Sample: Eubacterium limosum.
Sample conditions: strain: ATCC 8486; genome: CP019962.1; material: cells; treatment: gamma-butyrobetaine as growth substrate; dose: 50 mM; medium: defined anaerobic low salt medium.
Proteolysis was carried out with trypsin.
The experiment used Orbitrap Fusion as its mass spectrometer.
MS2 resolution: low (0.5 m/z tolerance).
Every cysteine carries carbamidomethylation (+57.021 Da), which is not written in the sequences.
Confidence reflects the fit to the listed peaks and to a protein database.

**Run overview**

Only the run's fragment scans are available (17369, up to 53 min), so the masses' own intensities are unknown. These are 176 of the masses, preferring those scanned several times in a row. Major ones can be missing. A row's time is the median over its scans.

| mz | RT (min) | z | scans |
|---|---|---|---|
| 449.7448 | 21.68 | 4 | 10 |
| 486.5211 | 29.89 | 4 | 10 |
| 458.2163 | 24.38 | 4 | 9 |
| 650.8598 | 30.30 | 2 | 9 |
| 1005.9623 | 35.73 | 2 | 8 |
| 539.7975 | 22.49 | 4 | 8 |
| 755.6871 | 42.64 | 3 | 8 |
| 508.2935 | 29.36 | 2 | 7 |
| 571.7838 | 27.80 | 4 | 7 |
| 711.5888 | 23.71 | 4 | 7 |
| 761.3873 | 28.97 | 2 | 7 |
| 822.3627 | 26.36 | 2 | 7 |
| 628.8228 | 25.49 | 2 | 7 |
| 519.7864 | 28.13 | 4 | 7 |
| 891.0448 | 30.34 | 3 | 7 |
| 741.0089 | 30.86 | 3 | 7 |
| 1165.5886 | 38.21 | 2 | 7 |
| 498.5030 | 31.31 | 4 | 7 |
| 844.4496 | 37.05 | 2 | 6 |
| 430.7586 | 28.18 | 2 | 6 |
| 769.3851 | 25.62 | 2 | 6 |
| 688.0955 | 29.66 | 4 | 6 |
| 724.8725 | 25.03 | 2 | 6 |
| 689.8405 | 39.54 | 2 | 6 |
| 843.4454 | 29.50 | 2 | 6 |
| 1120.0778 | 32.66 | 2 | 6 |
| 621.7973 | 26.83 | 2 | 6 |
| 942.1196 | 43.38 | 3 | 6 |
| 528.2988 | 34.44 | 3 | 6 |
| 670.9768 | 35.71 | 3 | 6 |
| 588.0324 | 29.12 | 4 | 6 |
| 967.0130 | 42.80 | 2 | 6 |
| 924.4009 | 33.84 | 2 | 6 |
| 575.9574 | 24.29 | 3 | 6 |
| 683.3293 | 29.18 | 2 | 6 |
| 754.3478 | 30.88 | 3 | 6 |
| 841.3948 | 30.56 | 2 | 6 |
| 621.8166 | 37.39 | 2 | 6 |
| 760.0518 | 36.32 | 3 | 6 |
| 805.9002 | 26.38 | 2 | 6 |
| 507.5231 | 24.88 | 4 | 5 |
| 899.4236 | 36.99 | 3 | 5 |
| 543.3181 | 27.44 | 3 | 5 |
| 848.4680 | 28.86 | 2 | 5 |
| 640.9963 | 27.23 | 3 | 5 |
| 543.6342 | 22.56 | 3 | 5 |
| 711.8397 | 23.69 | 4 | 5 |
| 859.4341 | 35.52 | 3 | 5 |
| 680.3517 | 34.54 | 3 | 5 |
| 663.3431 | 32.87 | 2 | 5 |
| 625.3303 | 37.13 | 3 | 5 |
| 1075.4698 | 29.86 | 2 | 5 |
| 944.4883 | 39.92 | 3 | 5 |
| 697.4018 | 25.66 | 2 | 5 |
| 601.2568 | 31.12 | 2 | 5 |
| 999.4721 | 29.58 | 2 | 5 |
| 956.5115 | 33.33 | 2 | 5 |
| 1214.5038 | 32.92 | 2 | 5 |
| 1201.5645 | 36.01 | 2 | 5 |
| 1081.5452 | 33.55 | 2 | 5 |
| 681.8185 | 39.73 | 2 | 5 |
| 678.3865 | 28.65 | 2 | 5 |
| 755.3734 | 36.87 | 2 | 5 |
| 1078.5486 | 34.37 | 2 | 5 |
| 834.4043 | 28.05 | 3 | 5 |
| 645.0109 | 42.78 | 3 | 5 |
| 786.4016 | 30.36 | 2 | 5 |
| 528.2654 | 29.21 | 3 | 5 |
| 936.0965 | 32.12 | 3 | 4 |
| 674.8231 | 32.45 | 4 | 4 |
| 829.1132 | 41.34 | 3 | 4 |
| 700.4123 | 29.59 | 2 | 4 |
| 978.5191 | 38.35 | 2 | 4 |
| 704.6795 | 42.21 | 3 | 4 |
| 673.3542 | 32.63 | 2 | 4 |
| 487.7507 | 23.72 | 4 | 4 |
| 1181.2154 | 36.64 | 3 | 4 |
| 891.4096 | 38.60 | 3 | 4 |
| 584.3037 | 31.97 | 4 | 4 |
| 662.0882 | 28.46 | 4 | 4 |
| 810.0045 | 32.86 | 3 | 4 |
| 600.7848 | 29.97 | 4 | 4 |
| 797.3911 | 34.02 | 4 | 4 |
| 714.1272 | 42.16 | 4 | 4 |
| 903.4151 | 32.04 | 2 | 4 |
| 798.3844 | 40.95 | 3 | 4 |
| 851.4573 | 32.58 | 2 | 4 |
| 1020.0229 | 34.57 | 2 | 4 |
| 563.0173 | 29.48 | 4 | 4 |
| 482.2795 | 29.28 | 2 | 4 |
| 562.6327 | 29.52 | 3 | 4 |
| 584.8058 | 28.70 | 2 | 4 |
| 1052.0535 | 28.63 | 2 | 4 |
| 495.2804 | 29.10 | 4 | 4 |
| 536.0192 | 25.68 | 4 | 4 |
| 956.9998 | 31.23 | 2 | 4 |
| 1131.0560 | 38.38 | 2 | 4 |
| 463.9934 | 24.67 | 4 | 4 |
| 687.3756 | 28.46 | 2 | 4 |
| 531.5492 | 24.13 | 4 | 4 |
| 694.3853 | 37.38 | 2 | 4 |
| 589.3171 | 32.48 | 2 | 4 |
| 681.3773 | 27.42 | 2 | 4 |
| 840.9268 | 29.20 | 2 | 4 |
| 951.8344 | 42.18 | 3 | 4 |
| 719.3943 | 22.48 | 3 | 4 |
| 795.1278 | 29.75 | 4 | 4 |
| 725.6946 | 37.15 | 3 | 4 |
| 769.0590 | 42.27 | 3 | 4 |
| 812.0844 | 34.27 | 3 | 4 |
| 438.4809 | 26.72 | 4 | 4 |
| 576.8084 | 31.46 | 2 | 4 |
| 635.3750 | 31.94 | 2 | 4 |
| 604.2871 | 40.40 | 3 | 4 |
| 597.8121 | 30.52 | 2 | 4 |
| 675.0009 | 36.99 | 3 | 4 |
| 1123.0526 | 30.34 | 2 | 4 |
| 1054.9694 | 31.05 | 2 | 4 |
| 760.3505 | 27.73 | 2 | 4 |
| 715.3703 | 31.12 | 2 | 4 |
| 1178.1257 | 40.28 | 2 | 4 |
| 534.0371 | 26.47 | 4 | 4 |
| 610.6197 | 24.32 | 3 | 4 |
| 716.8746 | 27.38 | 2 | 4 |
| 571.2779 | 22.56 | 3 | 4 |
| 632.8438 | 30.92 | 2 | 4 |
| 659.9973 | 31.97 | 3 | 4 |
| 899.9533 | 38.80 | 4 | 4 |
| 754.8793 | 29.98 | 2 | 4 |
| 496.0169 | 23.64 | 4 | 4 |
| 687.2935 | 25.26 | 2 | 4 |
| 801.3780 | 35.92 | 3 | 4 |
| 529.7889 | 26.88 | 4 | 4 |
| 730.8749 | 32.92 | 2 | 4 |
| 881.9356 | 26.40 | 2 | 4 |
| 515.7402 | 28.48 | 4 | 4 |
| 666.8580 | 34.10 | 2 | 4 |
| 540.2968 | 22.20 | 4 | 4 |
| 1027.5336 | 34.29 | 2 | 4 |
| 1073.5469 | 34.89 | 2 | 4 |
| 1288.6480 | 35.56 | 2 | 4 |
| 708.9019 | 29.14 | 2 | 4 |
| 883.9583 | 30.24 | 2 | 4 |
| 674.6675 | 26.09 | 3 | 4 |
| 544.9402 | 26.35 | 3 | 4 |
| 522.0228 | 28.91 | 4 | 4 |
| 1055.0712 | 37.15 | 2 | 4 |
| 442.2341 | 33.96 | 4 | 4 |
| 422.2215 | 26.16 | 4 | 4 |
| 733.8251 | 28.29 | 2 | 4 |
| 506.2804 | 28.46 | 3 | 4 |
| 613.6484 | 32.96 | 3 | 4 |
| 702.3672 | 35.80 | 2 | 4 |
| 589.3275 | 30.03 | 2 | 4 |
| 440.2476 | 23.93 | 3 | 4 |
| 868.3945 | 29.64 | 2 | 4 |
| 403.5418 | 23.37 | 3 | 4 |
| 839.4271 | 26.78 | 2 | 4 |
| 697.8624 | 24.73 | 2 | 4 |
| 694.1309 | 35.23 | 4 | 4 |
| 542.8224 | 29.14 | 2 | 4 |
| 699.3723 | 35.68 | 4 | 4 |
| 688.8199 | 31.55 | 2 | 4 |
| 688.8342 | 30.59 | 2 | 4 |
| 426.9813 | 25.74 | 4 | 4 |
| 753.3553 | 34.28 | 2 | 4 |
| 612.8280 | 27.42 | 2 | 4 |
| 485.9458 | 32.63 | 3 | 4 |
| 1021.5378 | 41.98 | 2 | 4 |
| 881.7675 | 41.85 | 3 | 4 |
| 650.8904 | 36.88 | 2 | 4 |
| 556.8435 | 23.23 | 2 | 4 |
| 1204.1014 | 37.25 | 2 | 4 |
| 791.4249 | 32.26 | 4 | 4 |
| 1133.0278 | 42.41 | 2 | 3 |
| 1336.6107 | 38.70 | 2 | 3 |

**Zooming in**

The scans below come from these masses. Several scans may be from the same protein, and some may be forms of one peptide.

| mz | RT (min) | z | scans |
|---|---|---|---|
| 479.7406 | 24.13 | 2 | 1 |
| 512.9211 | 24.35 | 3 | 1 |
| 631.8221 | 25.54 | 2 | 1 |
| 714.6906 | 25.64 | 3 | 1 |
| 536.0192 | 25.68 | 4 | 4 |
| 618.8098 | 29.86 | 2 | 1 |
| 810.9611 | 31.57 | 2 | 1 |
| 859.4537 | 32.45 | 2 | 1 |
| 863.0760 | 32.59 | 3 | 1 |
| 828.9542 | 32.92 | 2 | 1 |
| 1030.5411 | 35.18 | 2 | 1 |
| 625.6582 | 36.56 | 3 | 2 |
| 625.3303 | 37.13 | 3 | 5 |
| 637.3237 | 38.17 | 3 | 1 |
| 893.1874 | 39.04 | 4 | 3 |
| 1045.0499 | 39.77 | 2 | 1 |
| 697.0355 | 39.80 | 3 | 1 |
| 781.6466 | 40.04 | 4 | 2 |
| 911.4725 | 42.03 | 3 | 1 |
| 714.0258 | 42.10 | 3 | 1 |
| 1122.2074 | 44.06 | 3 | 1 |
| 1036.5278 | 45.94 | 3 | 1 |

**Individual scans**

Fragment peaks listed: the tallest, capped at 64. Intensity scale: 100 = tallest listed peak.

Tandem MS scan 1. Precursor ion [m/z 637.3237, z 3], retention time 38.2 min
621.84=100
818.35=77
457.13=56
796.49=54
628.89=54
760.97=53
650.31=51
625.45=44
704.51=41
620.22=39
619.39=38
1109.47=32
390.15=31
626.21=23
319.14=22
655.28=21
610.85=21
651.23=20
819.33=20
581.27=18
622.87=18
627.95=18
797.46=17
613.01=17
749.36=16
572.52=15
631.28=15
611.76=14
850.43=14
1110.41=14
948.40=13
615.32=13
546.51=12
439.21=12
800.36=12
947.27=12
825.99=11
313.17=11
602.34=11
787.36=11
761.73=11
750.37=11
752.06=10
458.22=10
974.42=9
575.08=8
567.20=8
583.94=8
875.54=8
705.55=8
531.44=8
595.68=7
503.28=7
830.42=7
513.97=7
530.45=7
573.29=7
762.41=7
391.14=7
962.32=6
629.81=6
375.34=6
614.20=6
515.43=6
Annotation: [(319.14, "y3"), (375.34, "y7^2+"), (390.15, "y4"), (503.28, "y5"), (581.27, "b11^2+"), (621.84, "b12-H2O^2+"), (650.31, "y6"), (651.23, "y6 M+1"), (704.51, "b13^2+"), (749.36, "y7"), (752.06, "b14-H2O^2+"), (760.97, "b14^2+"), (787.36, "b15-H2O^2+"), (796.49, "b15^2+"), (850.43, "y8"), (947.27, "b9")]
ID: YGTPQDVADLTVFLAGDK
Confidence: 90%
Not ruled out: none found

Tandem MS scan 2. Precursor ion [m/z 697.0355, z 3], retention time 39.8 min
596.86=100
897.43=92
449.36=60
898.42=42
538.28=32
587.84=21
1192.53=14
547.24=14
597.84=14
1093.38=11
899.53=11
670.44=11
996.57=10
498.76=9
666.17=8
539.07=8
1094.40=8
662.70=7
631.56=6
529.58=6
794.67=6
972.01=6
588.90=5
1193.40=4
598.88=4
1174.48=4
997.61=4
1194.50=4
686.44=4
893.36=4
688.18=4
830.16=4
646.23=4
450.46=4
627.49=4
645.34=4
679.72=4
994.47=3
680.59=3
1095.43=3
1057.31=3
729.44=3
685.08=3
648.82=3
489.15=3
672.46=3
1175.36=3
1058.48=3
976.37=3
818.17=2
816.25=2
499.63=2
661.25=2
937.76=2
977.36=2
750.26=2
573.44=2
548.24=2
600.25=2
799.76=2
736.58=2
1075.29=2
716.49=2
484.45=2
Annotation: [(449.36, "y9^2+"), (498.76, "y10^2+"), (538.28, "b9-H2O^2+"), (547.24, "b9^2+"), (573.44, "y5"), (587.84, "b10-H2O^2+"), (596.86, "b10^2+"), (672.46, "y6"), (729.44, "y7"), (893.36, "b7"), (897.43, "y9"), (898.42, "y9 M+1"), (976.37, "b8-H2O"), (994.47, "b8"), (996.57, "y10"), (997.61, "y10 M+1"), (1093.38, "b9"), (1094.40, "b9 M+1"), (1192.53, "b10"), (1193.40, "b10 M+1")]
ID: EELCDFVTVVPAGVIELAK
Confidence: 90%
Not ruled out: none found

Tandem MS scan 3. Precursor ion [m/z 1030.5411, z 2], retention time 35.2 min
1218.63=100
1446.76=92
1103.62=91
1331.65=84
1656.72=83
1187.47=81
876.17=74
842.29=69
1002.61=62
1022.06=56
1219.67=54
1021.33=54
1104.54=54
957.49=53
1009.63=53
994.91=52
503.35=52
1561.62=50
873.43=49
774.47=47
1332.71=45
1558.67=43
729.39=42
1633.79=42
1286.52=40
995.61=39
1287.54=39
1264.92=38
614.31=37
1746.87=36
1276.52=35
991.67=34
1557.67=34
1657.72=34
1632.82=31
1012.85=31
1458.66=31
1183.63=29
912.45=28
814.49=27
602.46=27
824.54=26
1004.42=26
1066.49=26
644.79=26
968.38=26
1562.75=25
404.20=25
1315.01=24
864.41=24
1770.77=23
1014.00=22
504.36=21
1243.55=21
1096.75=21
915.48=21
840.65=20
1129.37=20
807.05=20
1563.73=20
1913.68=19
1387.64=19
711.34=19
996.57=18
Annotation: [(404.20, "y4"), (503.35, "y5"), (504.36, "y5 M+1"), (602.46, "y6"), (614.31, "b6"), (711.34, "b7-H2O"), (729.39, "b7"), (774.47, "y8"), (814.49, "a8"), (824.54, "b8-H2O"), (842.29, "b8"), (864.41, "y17-H2O^2+"), (873.43, "y9"), (957.49, "b9"), (1002.61, "y10"), (1021.33, "precursor-H2O^2+"), (1103.62, "y11"), (1104.54, "y11 M+1"), (1187.47, "b11"), (1218.63, "y12"), (1219.67, "y12 M+1"), (1286.52, "b12"), (1287.54, "b12 M+1"), (1331.65, "y13"), (1332.71, "y13 M+1"), (1387.64, "b13"), (1446.76, "y14"), (1458.66, "b14"), (1557.67, "b15"), (1561.62, "y15"), (1562.75, "y15 M+1"), (1632.82, "y16"), (1656.72, "b16"), (1657.72, "b16 M+1")]
ID: GKELAN[+0.9840]DLDTEVTAVVLGSK
Confidence: 98%
Not ruled out: none found

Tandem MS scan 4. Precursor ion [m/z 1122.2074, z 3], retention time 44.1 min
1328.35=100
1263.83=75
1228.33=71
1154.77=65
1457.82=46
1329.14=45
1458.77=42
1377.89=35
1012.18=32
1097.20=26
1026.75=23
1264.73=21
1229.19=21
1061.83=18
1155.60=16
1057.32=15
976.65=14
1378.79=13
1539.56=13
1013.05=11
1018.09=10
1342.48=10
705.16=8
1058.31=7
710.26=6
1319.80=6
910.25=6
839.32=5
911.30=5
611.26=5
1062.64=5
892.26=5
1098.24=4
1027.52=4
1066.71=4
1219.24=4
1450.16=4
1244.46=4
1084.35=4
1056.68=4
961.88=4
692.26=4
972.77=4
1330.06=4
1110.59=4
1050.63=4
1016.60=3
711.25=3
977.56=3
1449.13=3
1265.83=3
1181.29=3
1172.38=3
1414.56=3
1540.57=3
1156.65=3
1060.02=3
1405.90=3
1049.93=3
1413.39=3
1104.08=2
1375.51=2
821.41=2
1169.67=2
Annotation: [(611.26, "b5"), (692.26, "b6-H2O"), (710.26, "b6"), (711.25, "b6 M+1"), (839.32, "b7"), (892.26, "b8-H2O"), (910.25, "b8"), (976.65, "y18^2+"), (1012.18, "y19^2+"), (1026.75, "y28^3+"), (1057.32, "b9"), (1058.31, "b9 M+1"), (1061.83, "y20^2+"), (1066.71, "y9"), (1097.20, "y21^2+"), (1154.77, "y22^2+"), (1172.38, "b10"), (1228.33, "y23^2+"), (1263.83, "y24^2+"), (1328.35, "y25^2+"), (1342.48, "b12"), (1377.89, "y26^2+"), (1413.39, "b13"), (1457.82, "y27^2+"), (1539.56, "y28^2+")]
ID: DTAYCVEAFDAVADEVTVDIGGIITHQVEAR
Confidence: 90%
Not ruled out: none found

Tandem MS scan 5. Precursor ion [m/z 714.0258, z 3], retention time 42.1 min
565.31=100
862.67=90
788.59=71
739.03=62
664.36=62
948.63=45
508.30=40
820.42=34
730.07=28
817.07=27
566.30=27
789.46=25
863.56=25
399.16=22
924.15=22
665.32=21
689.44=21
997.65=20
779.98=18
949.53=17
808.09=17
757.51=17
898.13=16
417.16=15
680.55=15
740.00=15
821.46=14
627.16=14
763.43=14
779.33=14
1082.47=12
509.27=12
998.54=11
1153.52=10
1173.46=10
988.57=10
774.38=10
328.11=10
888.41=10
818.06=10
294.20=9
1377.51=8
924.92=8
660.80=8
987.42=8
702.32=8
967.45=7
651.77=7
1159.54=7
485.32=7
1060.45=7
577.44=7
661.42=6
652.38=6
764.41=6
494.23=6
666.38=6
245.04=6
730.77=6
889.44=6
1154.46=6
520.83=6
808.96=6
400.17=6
Annotation: [(245.04, "b2"), (294.20, "y2"), (328.11, "b3-H2O"), (399.16, "b4-H2O"), (400.17, "b4-H2O M+1"), (417.16, "b4"), (494.23, "b9^2+"), (508.30, "y4"), (509.27, "y4 M+1"), (520.83, "b10-H2O^2+"), (565.31, "y5"), (566.30, "y5 M+1"), (577.44, "y11^2+"), (627.16, "y12^2+ or b6"), (651.77, "b12-H2O^2+"), (660.80, "b12^2+"), (664.36, "y6"), (665.32, "y6 M+1"), (680.55, "b13-H2O^2+"), (689.44, "b13^2+"), (730.07, "b14-H2O^2+"), (739.03, "b14^2+"), (757.51, "y14^2+"), (763.43, "y7"), (764.41, "y7 M+1"), (774.38, "b7"), (779.33, "b15-H2O^2+"), (788.59, "b15^2+"), (808.09, "b16-H2O^2+"), (817.07, "b16^2+"), (820.42, "y8"), (821.46, "y8 M+1"), (862.67, "y16^2+"), (888.41, "b8"), (889.44, "b8 M+1"), (898.13, "y17^2+"), (924.15, "b18^2+"), (948.63, "y18^2+"), (967.45, "y9"), (987.42, "b9"), (988.57, "b19-H2O^2+"), (997.65, "b19^2+"), (1082.47, "y10"), (1153.52, "y11"), (1154.46, "y11 M+1"), (1173.46, "b11"), (1377.51, "b13")]
ID: DETAPIFNVADFGVVGDVFK
Confidence: 99%
Not ruled out: none found

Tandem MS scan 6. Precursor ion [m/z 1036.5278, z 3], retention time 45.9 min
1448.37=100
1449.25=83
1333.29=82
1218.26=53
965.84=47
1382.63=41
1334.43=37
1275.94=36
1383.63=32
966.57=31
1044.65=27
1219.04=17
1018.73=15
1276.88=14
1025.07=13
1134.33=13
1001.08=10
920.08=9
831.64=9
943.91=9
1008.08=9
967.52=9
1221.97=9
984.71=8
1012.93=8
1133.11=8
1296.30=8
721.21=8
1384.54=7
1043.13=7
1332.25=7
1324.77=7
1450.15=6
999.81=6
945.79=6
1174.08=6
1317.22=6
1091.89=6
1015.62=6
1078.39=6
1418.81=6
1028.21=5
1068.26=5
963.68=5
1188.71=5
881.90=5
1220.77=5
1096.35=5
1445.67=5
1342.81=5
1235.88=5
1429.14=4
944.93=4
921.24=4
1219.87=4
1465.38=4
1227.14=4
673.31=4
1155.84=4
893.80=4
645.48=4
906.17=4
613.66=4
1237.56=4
Annotation: [(673.31, "b6"), (831.64, "y14^2+"), (881.90, "y15^2+"), (963.68, "y16^2+"), (965.84, "y25^3+"), (1012.93, "y17^2+"), (1018.73, "b18^2+"), (1134.33, "y19^2+"), (1218.26, "y21^2+"), (1275.94, "y22^2+"), (1333.29, "y23^2+"), (1382.63, "y24^2+"), (1448.37, "y25^2+")]
ID: VIMVDDPALEVYTTEPYVHAFTEIINK
Confidence: 90%
Not ruled out: none found

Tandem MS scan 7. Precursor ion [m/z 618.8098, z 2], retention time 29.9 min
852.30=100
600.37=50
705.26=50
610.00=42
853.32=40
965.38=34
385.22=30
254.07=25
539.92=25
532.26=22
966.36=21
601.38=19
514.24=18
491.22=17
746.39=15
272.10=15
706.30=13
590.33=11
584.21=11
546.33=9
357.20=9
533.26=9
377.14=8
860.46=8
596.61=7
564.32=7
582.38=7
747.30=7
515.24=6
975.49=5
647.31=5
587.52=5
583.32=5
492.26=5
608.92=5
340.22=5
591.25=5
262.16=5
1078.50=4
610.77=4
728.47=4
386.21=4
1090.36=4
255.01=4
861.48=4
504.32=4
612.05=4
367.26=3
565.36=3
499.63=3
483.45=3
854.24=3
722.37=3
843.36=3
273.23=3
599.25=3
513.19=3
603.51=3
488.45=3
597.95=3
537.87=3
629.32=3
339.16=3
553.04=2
Annotation: nothing assigned
ID: no confident match

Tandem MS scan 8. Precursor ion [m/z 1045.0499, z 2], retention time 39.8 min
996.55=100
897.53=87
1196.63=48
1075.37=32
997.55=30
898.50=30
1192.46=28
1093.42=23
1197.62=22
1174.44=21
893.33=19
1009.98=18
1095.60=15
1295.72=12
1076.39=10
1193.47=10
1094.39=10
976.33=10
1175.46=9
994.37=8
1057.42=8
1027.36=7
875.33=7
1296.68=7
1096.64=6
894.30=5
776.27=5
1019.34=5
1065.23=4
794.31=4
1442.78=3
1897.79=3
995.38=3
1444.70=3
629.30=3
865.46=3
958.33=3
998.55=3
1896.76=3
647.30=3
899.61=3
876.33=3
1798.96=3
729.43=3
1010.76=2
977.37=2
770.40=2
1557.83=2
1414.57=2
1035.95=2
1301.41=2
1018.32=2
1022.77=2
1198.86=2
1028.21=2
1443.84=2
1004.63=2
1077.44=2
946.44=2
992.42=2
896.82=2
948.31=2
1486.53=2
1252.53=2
The same neutral mass as scan 2, in a different charge state and at about the same time. Recurring here: scan 2's b7, b8, b9, b10, y7, y9 and y10.
Annotation: [(629.30, "b5-H2O"), (647.30, "b5"), (729.43, "y7"), (770.40, "y15-H2O^2+"), (776.27, "b6-H2O"), (794.31, "b6"), (865.46, "a7"), (875.33, "b7-H2O"), (893.33, "b7"), (894.30, "b7 M+1"), (897.53, "y9"), (898.50, "y9 M+1"), (976.33, "b8-H2O"), (994.37, "b8"), (995.38, "b8 M+1"), (996.55, "y10"), (997.55, "y10 M+1"), (1035.95, "precursor-H2O^2+"), (1075.37, "b9-H2O"), (1076.39, "b9-H2O M+1"), (1093.42, "b9"), (1094.39, "b9 M+1"), (1095.60, "y11"), (1096.64, "y11 M+1"), (1174.44, "b10-H2O"), (1175.46, "b10-H2O M+1"), (1192.46, "b10"), (1193.47, "b10 M+1"), (1196.63, "y12"), (1197.62, "y12 M+1"), (1295.72, "y13"), (1296.68, "y13 M+1"), (1442.78, "y14"), (1443.84, "y14 M+1"), (1557.83, "y15")]
ID: EELCDFVTVVPAGVIELAK
Confidence: 90%
Not ruled out: none found

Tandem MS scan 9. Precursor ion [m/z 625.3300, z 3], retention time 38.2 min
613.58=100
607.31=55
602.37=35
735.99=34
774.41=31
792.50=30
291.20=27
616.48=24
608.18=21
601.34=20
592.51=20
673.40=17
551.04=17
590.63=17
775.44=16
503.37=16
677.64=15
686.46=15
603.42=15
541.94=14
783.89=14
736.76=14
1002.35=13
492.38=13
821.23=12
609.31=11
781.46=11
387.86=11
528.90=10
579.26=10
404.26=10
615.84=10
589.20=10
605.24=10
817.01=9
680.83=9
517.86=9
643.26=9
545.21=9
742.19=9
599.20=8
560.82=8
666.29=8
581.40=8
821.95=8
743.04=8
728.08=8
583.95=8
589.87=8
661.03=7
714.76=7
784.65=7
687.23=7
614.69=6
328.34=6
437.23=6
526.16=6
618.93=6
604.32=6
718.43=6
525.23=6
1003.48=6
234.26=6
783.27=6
Relative to scan 3, this peptide measures about 186.10 Da lighter. Recurring here: scan 3's y4, y5, y6 and y8.
Annotation: [(234.26, "y2"), (291.20, "y3"), (387.86, "y8^2+"), (404.26, "y4"), (437.23, "y9^2+"), (492.38, "b9-H2O^2+"), (503.37, "y5"), (525.23, "b5-H2O"), (526.16, "b5-NH3"), (551.04, "b10^2+"), (592.51, "b11-H2O^2+"), (602.37, "y6"), (603.42, "y6 M+1"), (666.29, "y13^2+"), (673.40, "y7"), (686.46, "b13^2+"), (735.99, "b14^2+"), (774.41, "y8"), (775.44, "y8 M+1"), (792.50, "b15^2+"), (821.23, "b16^2+")]
ID: ELANDLDTEVTAVVLGSK
Confidence: 99%
Not ruled out: none found

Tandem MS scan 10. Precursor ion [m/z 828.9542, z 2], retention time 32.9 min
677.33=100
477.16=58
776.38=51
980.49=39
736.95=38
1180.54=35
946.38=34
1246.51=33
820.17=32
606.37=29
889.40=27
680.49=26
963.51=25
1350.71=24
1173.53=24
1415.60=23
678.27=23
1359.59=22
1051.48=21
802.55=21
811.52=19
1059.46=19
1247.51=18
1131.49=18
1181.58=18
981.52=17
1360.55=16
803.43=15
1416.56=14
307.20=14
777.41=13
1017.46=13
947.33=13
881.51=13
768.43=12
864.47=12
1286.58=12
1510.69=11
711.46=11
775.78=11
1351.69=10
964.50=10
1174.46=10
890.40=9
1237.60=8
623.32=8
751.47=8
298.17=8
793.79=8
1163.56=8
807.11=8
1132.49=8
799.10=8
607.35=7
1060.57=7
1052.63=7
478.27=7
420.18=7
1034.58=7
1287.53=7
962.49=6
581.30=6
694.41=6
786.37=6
Annotation: [(298.17, "b3"), (307.20, "y2"), (420.18, "y3"), (477.16, "y4"), (478.27, "y4 M+1"), (623.32, "b6-NH3"), (677.33, "y6"), (678.27, "y6 M+1"), (680.49, "y12^2+"), (736.95, "y13^2+"), (768.43, "b7"), (776.38, "y7"), (777.41, "y7 M+1"), (820.17, "precursor-H2O^2+"), (864.47, "b8-NH3"), (881.51, "b8"), (889.40, "y8"), (890.40, "y8 M+1"), (962.49, "b9-H2O"), (963.51, "b9-NH3"), (964.50, "b9-NH3 M+1"), (980.49, "b9"), (981.52, "b9 M+1"), (1017.46, "y9"), (1034.58, "b10-NH3"), (1051.48, "b10"), (1052.63, "b10 M+1"), (1131.49, "y10"), (1132.49, "y10 M+1"), (1163.56, "b11-NH3"), (1180.54, "b11"), (1181.58, "b11 M+1"), (1237.60, "b12"), (1246.51, "y11"), (1247.51, "y11 M+1"), (1350.71, "b13"), (1351.69, "b13 M+1"), (1359.59, "y12"), (1360.55, "y12 M+1"), (1510.69, "b14")]
ID: ALILDNQLVAEGICK
Confidence: 99%
Not ruled out: none found

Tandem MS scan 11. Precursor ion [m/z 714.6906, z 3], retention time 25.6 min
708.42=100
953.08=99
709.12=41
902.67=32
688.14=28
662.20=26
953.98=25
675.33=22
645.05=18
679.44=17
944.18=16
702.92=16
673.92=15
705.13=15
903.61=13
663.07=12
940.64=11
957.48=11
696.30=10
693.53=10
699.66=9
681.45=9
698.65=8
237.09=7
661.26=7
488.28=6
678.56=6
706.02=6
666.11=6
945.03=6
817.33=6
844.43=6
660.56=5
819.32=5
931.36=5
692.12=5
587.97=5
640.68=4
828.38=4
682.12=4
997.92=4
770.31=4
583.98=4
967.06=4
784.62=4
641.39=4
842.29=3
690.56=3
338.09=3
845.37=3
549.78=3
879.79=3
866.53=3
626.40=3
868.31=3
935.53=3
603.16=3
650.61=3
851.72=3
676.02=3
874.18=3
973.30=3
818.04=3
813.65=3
Annotation: [(237.09, "b2"), (338.09, "b3"), (488.28, "y4"), (673.92, "y11^2+"), (681.45, "y18^3+"), (705.13, "b13-H2O^2+"), (708.42, "precursor-H2O^3+"), (844.43, "y7"), (845.37, "y7 M+1"), (874.18, "y15^2+"), (902.67, "y16^2+"), (940.64, "b17^2+"), (944.18, "y17-H2O^2+"), (953.08, "y17^2+"), (957.48, "y8")]
ID: VHTGLTADCTKLEINPEDK via the M+1 peak
Confidence: 99%
Not ruled out: none found

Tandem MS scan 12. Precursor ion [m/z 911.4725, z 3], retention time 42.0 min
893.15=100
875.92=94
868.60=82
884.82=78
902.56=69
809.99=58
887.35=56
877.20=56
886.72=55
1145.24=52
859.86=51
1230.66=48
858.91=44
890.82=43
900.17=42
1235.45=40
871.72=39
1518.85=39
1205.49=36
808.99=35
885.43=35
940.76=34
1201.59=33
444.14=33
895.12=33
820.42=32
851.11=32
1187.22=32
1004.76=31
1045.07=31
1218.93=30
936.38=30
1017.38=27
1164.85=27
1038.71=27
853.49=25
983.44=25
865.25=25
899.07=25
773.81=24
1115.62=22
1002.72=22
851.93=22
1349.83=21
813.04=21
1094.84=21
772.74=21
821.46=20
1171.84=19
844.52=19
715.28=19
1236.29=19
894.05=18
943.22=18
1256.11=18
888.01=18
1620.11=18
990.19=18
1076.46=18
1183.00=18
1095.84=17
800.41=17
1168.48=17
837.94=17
Annotation: [(444.14, "y4"), (715.28, "y7"), (800.41, "b14-H2O^2+"), (844.52, "y8"), (858.91, "b15^2+"), (885.43, "y17^2+"), (983.44, "y19-H2O^2+"), (1045.07, "b19^2+"), (1076.46, "b9"), (1094.84, "b20^2+"), (1115.62, "y11"), (1145.24, "b21^2+"), (1171.84, "y22^2+"), (1205.49, "b10"), (1235.45, "y23^2+"), (1518.85, "b13")]
ID: YVQDNELTLEAEIVVN[+0.9840]GEAVTGLVR
Confidence: 65%
Not ruled out: none found

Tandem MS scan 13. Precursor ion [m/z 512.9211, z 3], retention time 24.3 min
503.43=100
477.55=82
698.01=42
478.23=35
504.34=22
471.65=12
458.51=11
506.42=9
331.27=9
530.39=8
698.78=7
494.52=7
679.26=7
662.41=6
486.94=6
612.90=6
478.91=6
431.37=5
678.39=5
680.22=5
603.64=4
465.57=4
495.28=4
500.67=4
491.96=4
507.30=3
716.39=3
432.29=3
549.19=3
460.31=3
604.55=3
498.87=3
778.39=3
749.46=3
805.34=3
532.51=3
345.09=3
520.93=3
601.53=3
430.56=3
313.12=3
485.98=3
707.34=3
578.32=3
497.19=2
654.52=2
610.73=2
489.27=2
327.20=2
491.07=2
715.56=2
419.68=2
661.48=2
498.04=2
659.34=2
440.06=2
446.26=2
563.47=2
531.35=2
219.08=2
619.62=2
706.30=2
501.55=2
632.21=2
Annotation: [(331.27, "y3"), (478.23, "y4"), (678.39, "y6"), (698.01, "y12^2+")]
ID: AAAVKEECEAFGVR
Confidence: 99%
Not ruled out: none found

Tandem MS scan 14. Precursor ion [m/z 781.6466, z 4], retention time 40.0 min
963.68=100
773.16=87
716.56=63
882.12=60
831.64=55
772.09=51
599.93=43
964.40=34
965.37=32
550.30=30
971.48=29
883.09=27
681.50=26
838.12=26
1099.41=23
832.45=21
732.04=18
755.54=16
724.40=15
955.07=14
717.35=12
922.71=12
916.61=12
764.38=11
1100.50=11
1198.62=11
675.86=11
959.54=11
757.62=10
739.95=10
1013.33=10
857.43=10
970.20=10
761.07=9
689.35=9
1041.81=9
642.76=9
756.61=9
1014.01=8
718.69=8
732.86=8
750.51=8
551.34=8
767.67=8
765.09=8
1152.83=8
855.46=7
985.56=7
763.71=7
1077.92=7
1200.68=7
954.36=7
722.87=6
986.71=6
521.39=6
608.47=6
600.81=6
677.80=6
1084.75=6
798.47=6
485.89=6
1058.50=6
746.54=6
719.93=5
Relative to scan 6, this peptide measures about 16.00 Da heavier. Shared peaks include scan 6's y14^2+, y15^2+, y16^2+ and y17^2+. Shifted by that mass, divided by the ion's charge: scan 6's b6 to 689.35, y25^3+ to 971.48.
Annotation: [(550.30, "b10^2+"), (599.93, "b11^2+"), (675.86, "y17^3+"), (689.35, "b6"), (716.56, "y12^2+"), (722.87, "b13-H2O^2+"), (732.04, "b13^2+"), (831.64, "y14^2+"), (838.12, "b15-H2O^2+"), (857.43, "b8"), (882.12, "y15^2+"), (963.68, "y16^2+"), (971.48, "y25^3+"), (1013.33, "y17^2+"), (1099.41, "b10"), (1100.50, "b10 M+1"), (1198.62, "b11")]
ID: VIM[+15.9949]VDDPALEVYTTEPYVHAFTEIINK
Confidence: 90%
Not ruled out: none found

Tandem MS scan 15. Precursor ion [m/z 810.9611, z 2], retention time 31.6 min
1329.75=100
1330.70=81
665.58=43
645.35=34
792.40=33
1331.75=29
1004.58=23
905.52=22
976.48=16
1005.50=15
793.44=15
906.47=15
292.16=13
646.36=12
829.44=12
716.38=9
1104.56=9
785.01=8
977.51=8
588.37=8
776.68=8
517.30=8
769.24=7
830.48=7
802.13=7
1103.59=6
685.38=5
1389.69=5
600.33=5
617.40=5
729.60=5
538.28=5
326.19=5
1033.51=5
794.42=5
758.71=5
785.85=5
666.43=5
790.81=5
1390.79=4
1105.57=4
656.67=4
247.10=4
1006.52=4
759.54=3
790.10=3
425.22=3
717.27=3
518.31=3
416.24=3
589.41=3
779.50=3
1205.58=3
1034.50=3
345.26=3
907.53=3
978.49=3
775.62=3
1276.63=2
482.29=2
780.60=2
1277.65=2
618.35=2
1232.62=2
Annotation: [(292.16, "b2"), (345.26, "y3"), (416.24, "y4"), (517.30, "y5"), (588.37, "y6"), (600.33, "b5-NH3"), (617.40, "b5"), (618.35, "b5 M+1"), (645.35, "y7"), (646.36, "y7 M+1"), (665.58, "y13^2+"), (716.38, "b6"), (717.27, "b6 M+1"), (729.60, "y14^2+"), (792.40, "y8"), (793.44, "y8 M+1"), (802.13, "precursor-H2O^2+"), (829.44, "b7"), (830.48, "b7 M+1"), (905.52, "y9"), (906.47, "y9 M+1"), (976.48, "b8"), (977.51, "b8 M+1"), (1004.58, "y10"), (1005.50, "y10 M+1"), (1033.51, "b9"), (1034.50, "b9 M+1"), (1103.59, "y11"), (1104.56, "b10"), (1105.57, "b10 M+1"), (1205.58, "b11"), (1232.62, "y12"), (1276.63, "b12"), (1277.65, "b12 M+1"), (1329.75, "y13"), (1330.70, "y13 M+1"), (1389.69, "b13"), (1390.79, "b13 M+1")]
ID: YKPEVVLFGATAIGR
Confidence: 99%
Not ruled out: none found

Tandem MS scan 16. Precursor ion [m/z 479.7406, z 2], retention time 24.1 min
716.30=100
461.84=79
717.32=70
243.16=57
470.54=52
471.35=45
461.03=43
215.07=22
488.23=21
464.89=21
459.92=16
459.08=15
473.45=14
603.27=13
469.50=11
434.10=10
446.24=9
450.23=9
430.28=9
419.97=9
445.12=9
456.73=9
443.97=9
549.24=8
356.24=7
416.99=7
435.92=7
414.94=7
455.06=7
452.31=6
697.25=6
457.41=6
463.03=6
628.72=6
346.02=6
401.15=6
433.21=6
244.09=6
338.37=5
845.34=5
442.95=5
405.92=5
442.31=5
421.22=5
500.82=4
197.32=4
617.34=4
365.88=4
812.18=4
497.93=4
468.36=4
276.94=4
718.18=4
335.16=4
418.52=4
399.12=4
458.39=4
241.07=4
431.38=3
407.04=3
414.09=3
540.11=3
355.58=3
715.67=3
Annotation: [(215.07, "a2"), (243.16, "b2"), (356.24, "b3"), (470.54, "precursor-H2O^2+"), (488.23, "y4"), (603.27, "y5"), (716.30, "y6"), (845.34, "y7")]
ID: LEIN[+0.9840]PEDK
Confidence: 99%
Not ruled out: none found

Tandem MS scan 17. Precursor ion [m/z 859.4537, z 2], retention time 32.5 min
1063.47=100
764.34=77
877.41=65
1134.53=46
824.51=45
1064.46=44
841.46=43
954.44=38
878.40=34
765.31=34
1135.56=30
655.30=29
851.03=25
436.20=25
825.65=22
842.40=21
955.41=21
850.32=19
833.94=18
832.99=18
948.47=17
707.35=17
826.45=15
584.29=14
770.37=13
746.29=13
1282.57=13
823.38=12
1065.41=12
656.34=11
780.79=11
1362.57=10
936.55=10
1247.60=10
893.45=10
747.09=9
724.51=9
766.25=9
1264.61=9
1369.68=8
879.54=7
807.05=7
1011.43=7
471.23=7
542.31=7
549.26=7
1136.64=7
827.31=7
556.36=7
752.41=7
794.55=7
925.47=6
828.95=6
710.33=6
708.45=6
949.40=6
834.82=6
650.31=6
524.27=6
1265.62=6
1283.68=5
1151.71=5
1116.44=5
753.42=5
Annotation: [(436.20, "y4"), (471.23, "b4"), (549.26, "y5"), (556.36, "a5"), (584.29, "b5"), (650.31, "y6"), (655.30, "b6"), (656.34, "b6 M+1"), (707.35, "y7"), (708.45, "y7 M+1"), (746.29, "y8-H2O or y15^2+"), (752.41, "b7-H2O"), (764.34, "y8"), (765.31, "y8 M+1"), (770.37, "b7"), (823.38, "b8-H2O"), (841.46, "b8"), (842.40, "b8 M+1"), (850.32, "precursor-H2O^2+"), (877.41, "y9"), (878.40, "y9 M+1"), (936.55, "b9-H2O"), (948.47, "y10"), (949.40, "y10 M+1"), (954.44, "b9"), (955.41, "b9 M+1"), (1011.43, "b10"), (1063.47, "y11"), (1064.46, "y11 M+1"), (1116.44, "y12-H2O"), (1134.53, "y12"), (1135.56, "y12 M+1"), (1247.60, "y13"), (1264.61, "b13-H2O"), (1265.62, "b13-H2O M+1"), (1282.57, "b13"), (1283.68, "b13 M+1"), (1362.57, "y14"), (1369.68, "b14")]
ID: LLEDLADALGGTISSSR
Confidence: 99%
Not ruled out: none found

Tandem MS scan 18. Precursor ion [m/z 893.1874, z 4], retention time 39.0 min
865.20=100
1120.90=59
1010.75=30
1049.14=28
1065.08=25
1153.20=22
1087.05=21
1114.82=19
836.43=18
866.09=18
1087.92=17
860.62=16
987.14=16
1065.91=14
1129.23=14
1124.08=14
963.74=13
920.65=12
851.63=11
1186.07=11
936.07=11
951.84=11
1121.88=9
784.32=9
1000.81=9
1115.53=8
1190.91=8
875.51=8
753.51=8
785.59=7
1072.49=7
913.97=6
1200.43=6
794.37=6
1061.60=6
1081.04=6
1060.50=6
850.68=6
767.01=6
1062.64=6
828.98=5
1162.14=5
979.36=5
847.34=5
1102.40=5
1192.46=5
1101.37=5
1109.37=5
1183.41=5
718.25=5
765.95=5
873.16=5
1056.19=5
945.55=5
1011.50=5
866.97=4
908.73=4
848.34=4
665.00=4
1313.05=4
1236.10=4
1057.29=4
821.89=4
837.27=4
Annotation: [(794.37, "b8-H2O"), (847.34, "y7"), (987.14, "y26^3+"), (1000.81, "y18^2+"), (1010.75, "y27^3+"), (1049.14, "y28^3+"), (1060.50, "y9"), (1065.08, "y19^2+"), (1087.05, "y29^3+"), (1101.37, "b10"), (1120.90, "y30^3+"), (1129.23, "y20^2+"), (1153.20, "y31^3+"), (1186.07, "y21^2+"), (1200.43, "b11")]
ID: LPTNDAAECEVIKEEVAGLSDHMNVEVMEIVK
Confidence: 99%
Not ruled out: none found

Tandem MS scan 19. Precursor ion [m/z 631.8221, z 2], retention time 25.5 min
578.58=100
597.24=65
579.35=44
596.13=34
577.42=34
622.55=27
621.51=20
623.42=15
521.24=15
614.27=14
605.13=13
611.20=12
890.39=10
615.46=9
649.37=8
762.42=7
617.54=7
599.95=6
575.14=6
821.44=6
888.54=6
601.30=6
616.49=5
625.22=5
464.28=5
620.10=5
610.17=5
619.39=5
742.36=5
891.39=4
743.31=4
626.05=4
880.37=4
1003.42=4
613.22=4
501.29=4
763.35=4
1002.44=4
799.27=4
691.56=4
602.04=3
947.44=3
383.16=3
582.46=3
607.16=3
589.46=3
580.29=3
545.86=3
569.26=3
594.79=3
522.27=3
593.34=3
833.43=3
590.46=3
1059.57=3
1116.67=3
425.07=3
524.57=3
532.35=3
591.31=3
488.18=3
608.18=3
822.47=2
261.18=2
Annotation: [(464.28, "y4"), (501.29, "b5"), (521.24, "y5"), (522.27, "y5 M+1"), (597.24, "b6-NH3"), (614.27, "b6"), (622.55, "precursor-H2O^2+"), (649.37, "y6"), (742.36, "b7"), (762.42, "y7"), (763.35, "y7 M+1"), (890.39, "y8"), (891.39, "y8 M+1"), (1059.57, "b10"), (1116.67, "b11")]
ID: GDTVQLQGPYGK
Confidence: 99%
Not ruled out: none found

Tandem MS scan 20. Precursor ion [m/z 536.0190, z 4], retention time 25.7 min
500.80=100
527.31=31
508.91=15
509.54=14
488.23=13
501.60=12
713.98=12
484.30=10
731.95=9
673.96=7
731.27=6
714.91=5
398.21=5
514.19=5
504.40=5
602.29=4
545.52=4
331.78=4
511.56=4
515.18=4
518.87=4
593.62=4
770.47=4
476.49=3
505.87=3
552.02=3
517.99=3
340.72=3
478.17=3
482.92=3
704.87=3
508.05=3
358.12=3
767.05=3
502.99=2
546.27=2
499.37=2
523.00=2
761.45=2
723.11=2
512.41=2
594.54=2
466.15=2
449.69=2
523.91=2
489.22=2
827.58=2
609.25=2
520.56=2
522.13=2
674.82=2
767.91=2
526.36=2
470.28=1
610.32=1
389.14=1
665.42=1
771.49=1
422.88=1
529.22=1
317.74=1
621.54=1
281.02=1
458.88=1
Annotation: [(478.17, "b9^2+"), (488.23, "y4"), (489.22, "y4 M+1"), (602.29, "y5"), (673.96, "y11^2+"), (713.98, "b13^2+"), (767.05, "y13^2+"), (770.47, "b14^2+")]
ID: VHTGLTADCTKLEINPEDK
Confidence: 99%
Not ruled out: none found

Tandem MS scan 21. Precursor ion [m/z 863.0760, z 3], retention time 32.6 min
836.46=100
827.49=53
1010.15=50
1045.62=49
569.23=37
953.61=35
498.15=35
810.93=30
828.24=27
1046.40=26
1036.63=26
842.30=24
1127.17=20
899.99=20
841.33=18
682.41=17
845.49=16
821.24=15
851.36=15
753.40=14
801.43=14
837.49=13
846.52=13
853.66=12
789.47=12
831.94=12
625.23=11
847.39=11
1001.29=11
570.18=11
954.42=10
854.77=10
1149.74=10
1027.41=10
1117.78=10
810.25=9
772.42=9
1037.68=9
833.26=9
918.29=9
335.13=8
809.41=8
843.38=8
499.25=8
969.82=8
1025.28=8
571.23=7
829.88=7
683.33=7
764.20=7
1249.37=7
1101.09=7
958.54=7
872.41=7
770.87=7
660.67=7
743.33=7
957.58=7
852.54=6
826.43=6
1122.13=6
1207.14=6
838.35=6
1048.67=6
Annotation: [(335.13, "y2"), (498.15, "y3"), (499.25, "y3 M+1"), (569.23, "y4"), (570.18, "y4 M+1"), (625.23, "b12^2+"), (682.41, "y5"), (683.33, "y5 M+1"), (753.40, "y6"), (772.42, "b7-NH3"), (789.47, "b7"), (801.43, "b16-H2O^2+"), (899.99, "y17^2+"), (918.29, "b18^2+"), (953.61, "b19^2+"), (1001.29, "b20-H2O^2+"), (1010.15, "b20^2+"), (1036.63, "b21-H2O^2+"), (1045.62, "b21^2+"), (1127.17, "b22^2+"), (1207.14, "b23^2+")]
ID: TNSPFLESTGSQVVDGSQALAYCR
Confidence: 90%
Not ruled out: none found

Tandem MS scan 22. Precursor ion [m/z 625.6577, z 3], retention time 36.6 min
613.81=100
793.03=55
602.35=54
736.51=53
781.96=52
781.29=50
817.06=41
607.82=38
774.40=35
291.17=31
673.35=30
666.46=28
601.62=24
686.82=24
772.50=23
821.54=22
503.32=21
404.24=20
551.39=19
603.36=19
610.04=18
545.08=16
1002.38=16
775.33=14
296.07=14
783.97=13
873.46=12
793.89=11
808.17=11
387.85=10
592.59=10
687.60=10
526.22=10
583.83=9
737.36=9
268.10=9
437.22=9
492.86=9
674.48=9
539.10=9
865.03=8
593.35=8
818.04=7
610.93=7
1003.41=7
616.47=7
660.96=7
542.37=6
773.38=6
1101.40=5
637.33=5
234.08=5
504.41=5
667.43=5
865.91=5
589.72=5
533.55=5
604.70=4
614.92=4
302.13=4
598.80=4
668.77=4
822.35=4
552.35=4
Relative to scan 9, this peptide measures about 0.98 Da heavier. Recurring here: that scan's y4, y5, y6, y7, y8, y8^2+, y9^2+ and y13^2+.
Annotation: [(234.08, "y2"), (291.17, "y3"), (296.07, "b3-H2O"), (387.85, "y8^2+"), (404.24, "y4"), (437.22, "y9^2+"), (492.86, "b9-H2O^2+ or y10-H2O^2+"), (503.32, "y5"), (504.41, "y5 M+1"), (526.22, "b5-H2O"), (542.37, "b10-H2O^2+"), (551.39, "b10^2+"), (602.35, "y6"), (603.36, "y6 M+1"), (610.04, "y12^2+"), (637.33, "b12^2+"), (666.46, "y13^2+"), (673.35, "y7"), (674.48, "y7 M+1"), (686.82, "b13^2+"), (736.51, "b14^2+"), (772.50, "y15-H2O^2+ or b7"), (774.40, "y8"), (775.33, "y8 M+1"), (781.29, "y15^2+"), (783.97, "b15-H2O^2+"), (793.03, "b15^2+"), (817.06, "y16^2+"), (821.54, "b16^2+"), (873.46, "y9 or y17^2+"), (1002.38, "b9"), (1003.41, "b9 M+1"), (1101.40, "b10")]
ID: ELAN[+0.9840]DLDTEVTAVVLGSK
Confidence: 95%
Not ruled out: none found

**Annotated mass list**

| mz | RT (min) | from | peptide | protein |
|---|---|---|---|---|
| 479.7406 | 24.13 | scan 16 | LEIN[+0.9840]PEDK | Electron transfer flavoprotein subunit alpha (A0A0U3GD27) |
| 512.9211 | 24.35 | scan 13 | AAAVKEECEAFGVR | fabG |
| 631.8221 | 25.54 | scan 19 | GDTVQLQGPYGK | Dihydroorotate dehydrogenase electron transfer subunit (A0AAC9QT17) |
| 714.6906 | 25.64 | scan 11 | VHTGLTADCTKLEINPEDK via the M+1 peak | Electron transfer flavoprotein subunit alpha (A0A0U3GD27) |
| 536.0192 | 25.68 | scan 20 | VHTGLTADCTKLEINPEDK | Electron transfer flavoprotein subunit alpha (A0A0U3GD27) |
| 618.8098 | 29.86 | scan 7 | unknown | - |
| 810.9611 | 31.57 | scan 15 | YKPEVVLFGATAIGR | Electron transfer flavoprotein subunit alpha (A0A0U3GD27) |
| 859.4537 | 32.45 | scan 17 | LLEDLADALGGTISSSR | Electron transfer flavoprotein subunit alpha (A0A0U3GD27) |
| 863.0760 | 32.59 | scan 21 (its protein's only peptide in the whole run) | TNSPFLESTGSQVVDGSQALAYCR | Transcriptional regulator (A0AAC9QT81) (rests on one peptide) |
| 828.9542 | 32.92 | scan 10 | ALILDNQLVAEGICK | Dihydroorotate dehydrogenase electron transfer subunit (A0AAC9QT17) |
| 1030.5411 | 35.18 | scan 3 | GKELAN[+0.9840]DLDTEVTAVVLGSK | Electron transfer flavoprotein subunit alpha (A0A0U3GD27) |
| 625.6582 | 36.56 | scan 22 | ELAN[+0.9840]DLDTEVTAVVLGSK | Electron transfer flavoprotein subunit alpha (A0A0U3GD27) |
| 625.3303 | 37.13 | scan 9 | ELANDLDTEVTAVVLGSK | Electron transfer flavoprotein subunit alpha (A0A0U3GD27) |
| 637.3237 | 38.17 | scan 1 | YGTPQDVADLTVFLAGDK | fabG |
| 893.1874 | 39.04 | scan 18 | LPTNDAAECEVIKEEVAGLSDHMNVEVMEIVK | Electron transfer flavoprotein subunit alpha (A0A0U3GD27) |
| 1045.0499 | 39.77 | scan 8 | EELCDFVTVVPAGVIELAK | DsrE/DsrF-like family protein (A0AAC9W3I8) |
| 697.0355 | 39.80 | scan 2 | EELCDFVTVVPAGVIELAK | DsrE/DsrF-like family protein (A0AAC9W3I8) |
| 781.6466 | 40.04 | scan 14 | VIM[+15.9949]VDDPALEVYTTEPYVHAFTEIINK | Electron transfer flavoprotein subunit alpha (A0A0U3GD27) |
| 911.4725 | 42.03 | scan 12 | YVQDNELTLEAEIVVN[+0.9840]GEAVTGLVR (uncertain) | DsrE/DsrF-like family protein (A0AAC9W3I8), if the peptide is right |
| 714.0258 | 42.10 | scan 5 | DETAPIFNVADFGVVGDVFK | Electron transfer flavoprotein subunit alpha (A0A0U3GD27) |
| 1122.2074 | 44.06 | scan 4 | DTAYCVEAFDAVADEVTVDIGGIITHQVEAR | Dihydroorotate dehydrogenase electron transfer subunit (A0AAC9QT17) |
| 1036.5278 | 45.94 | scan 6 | VIMVDDPALEVYTTEPYVHAFTEIINK | Electron transfer flavoprotein subunit alpha (A0A0U3GD27) |

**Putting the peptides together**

- Scans 1 and 13: 2 peptides of 3-oxoacyl-[acyl-carrier-protein] reductase (fabG, A0AAC9W4D5). These scans cover residues 43-56 and 213-230 of its 247 residues.
- Scans 3, 5, 6, 9, 11, 14, 15, 16, 17, 18, 20 and 22: 9 peptides of Electron transfer flavoprotein subunit alpha (B2M23_01170, A0A0U3GD27). These scans cover residues 31-50, 66-107, 117-135, 172-203, 232-248 and 301-320 of its 336 residues.
- Scans 4, 10 and 19: 3 peptides of Dihydroorotate dehydrogenase electron transfer subunit (B2M23_05805, A0AAC9QT17). These scans cover residues 2-16, 76-87 and 132-162 of its 232 residues.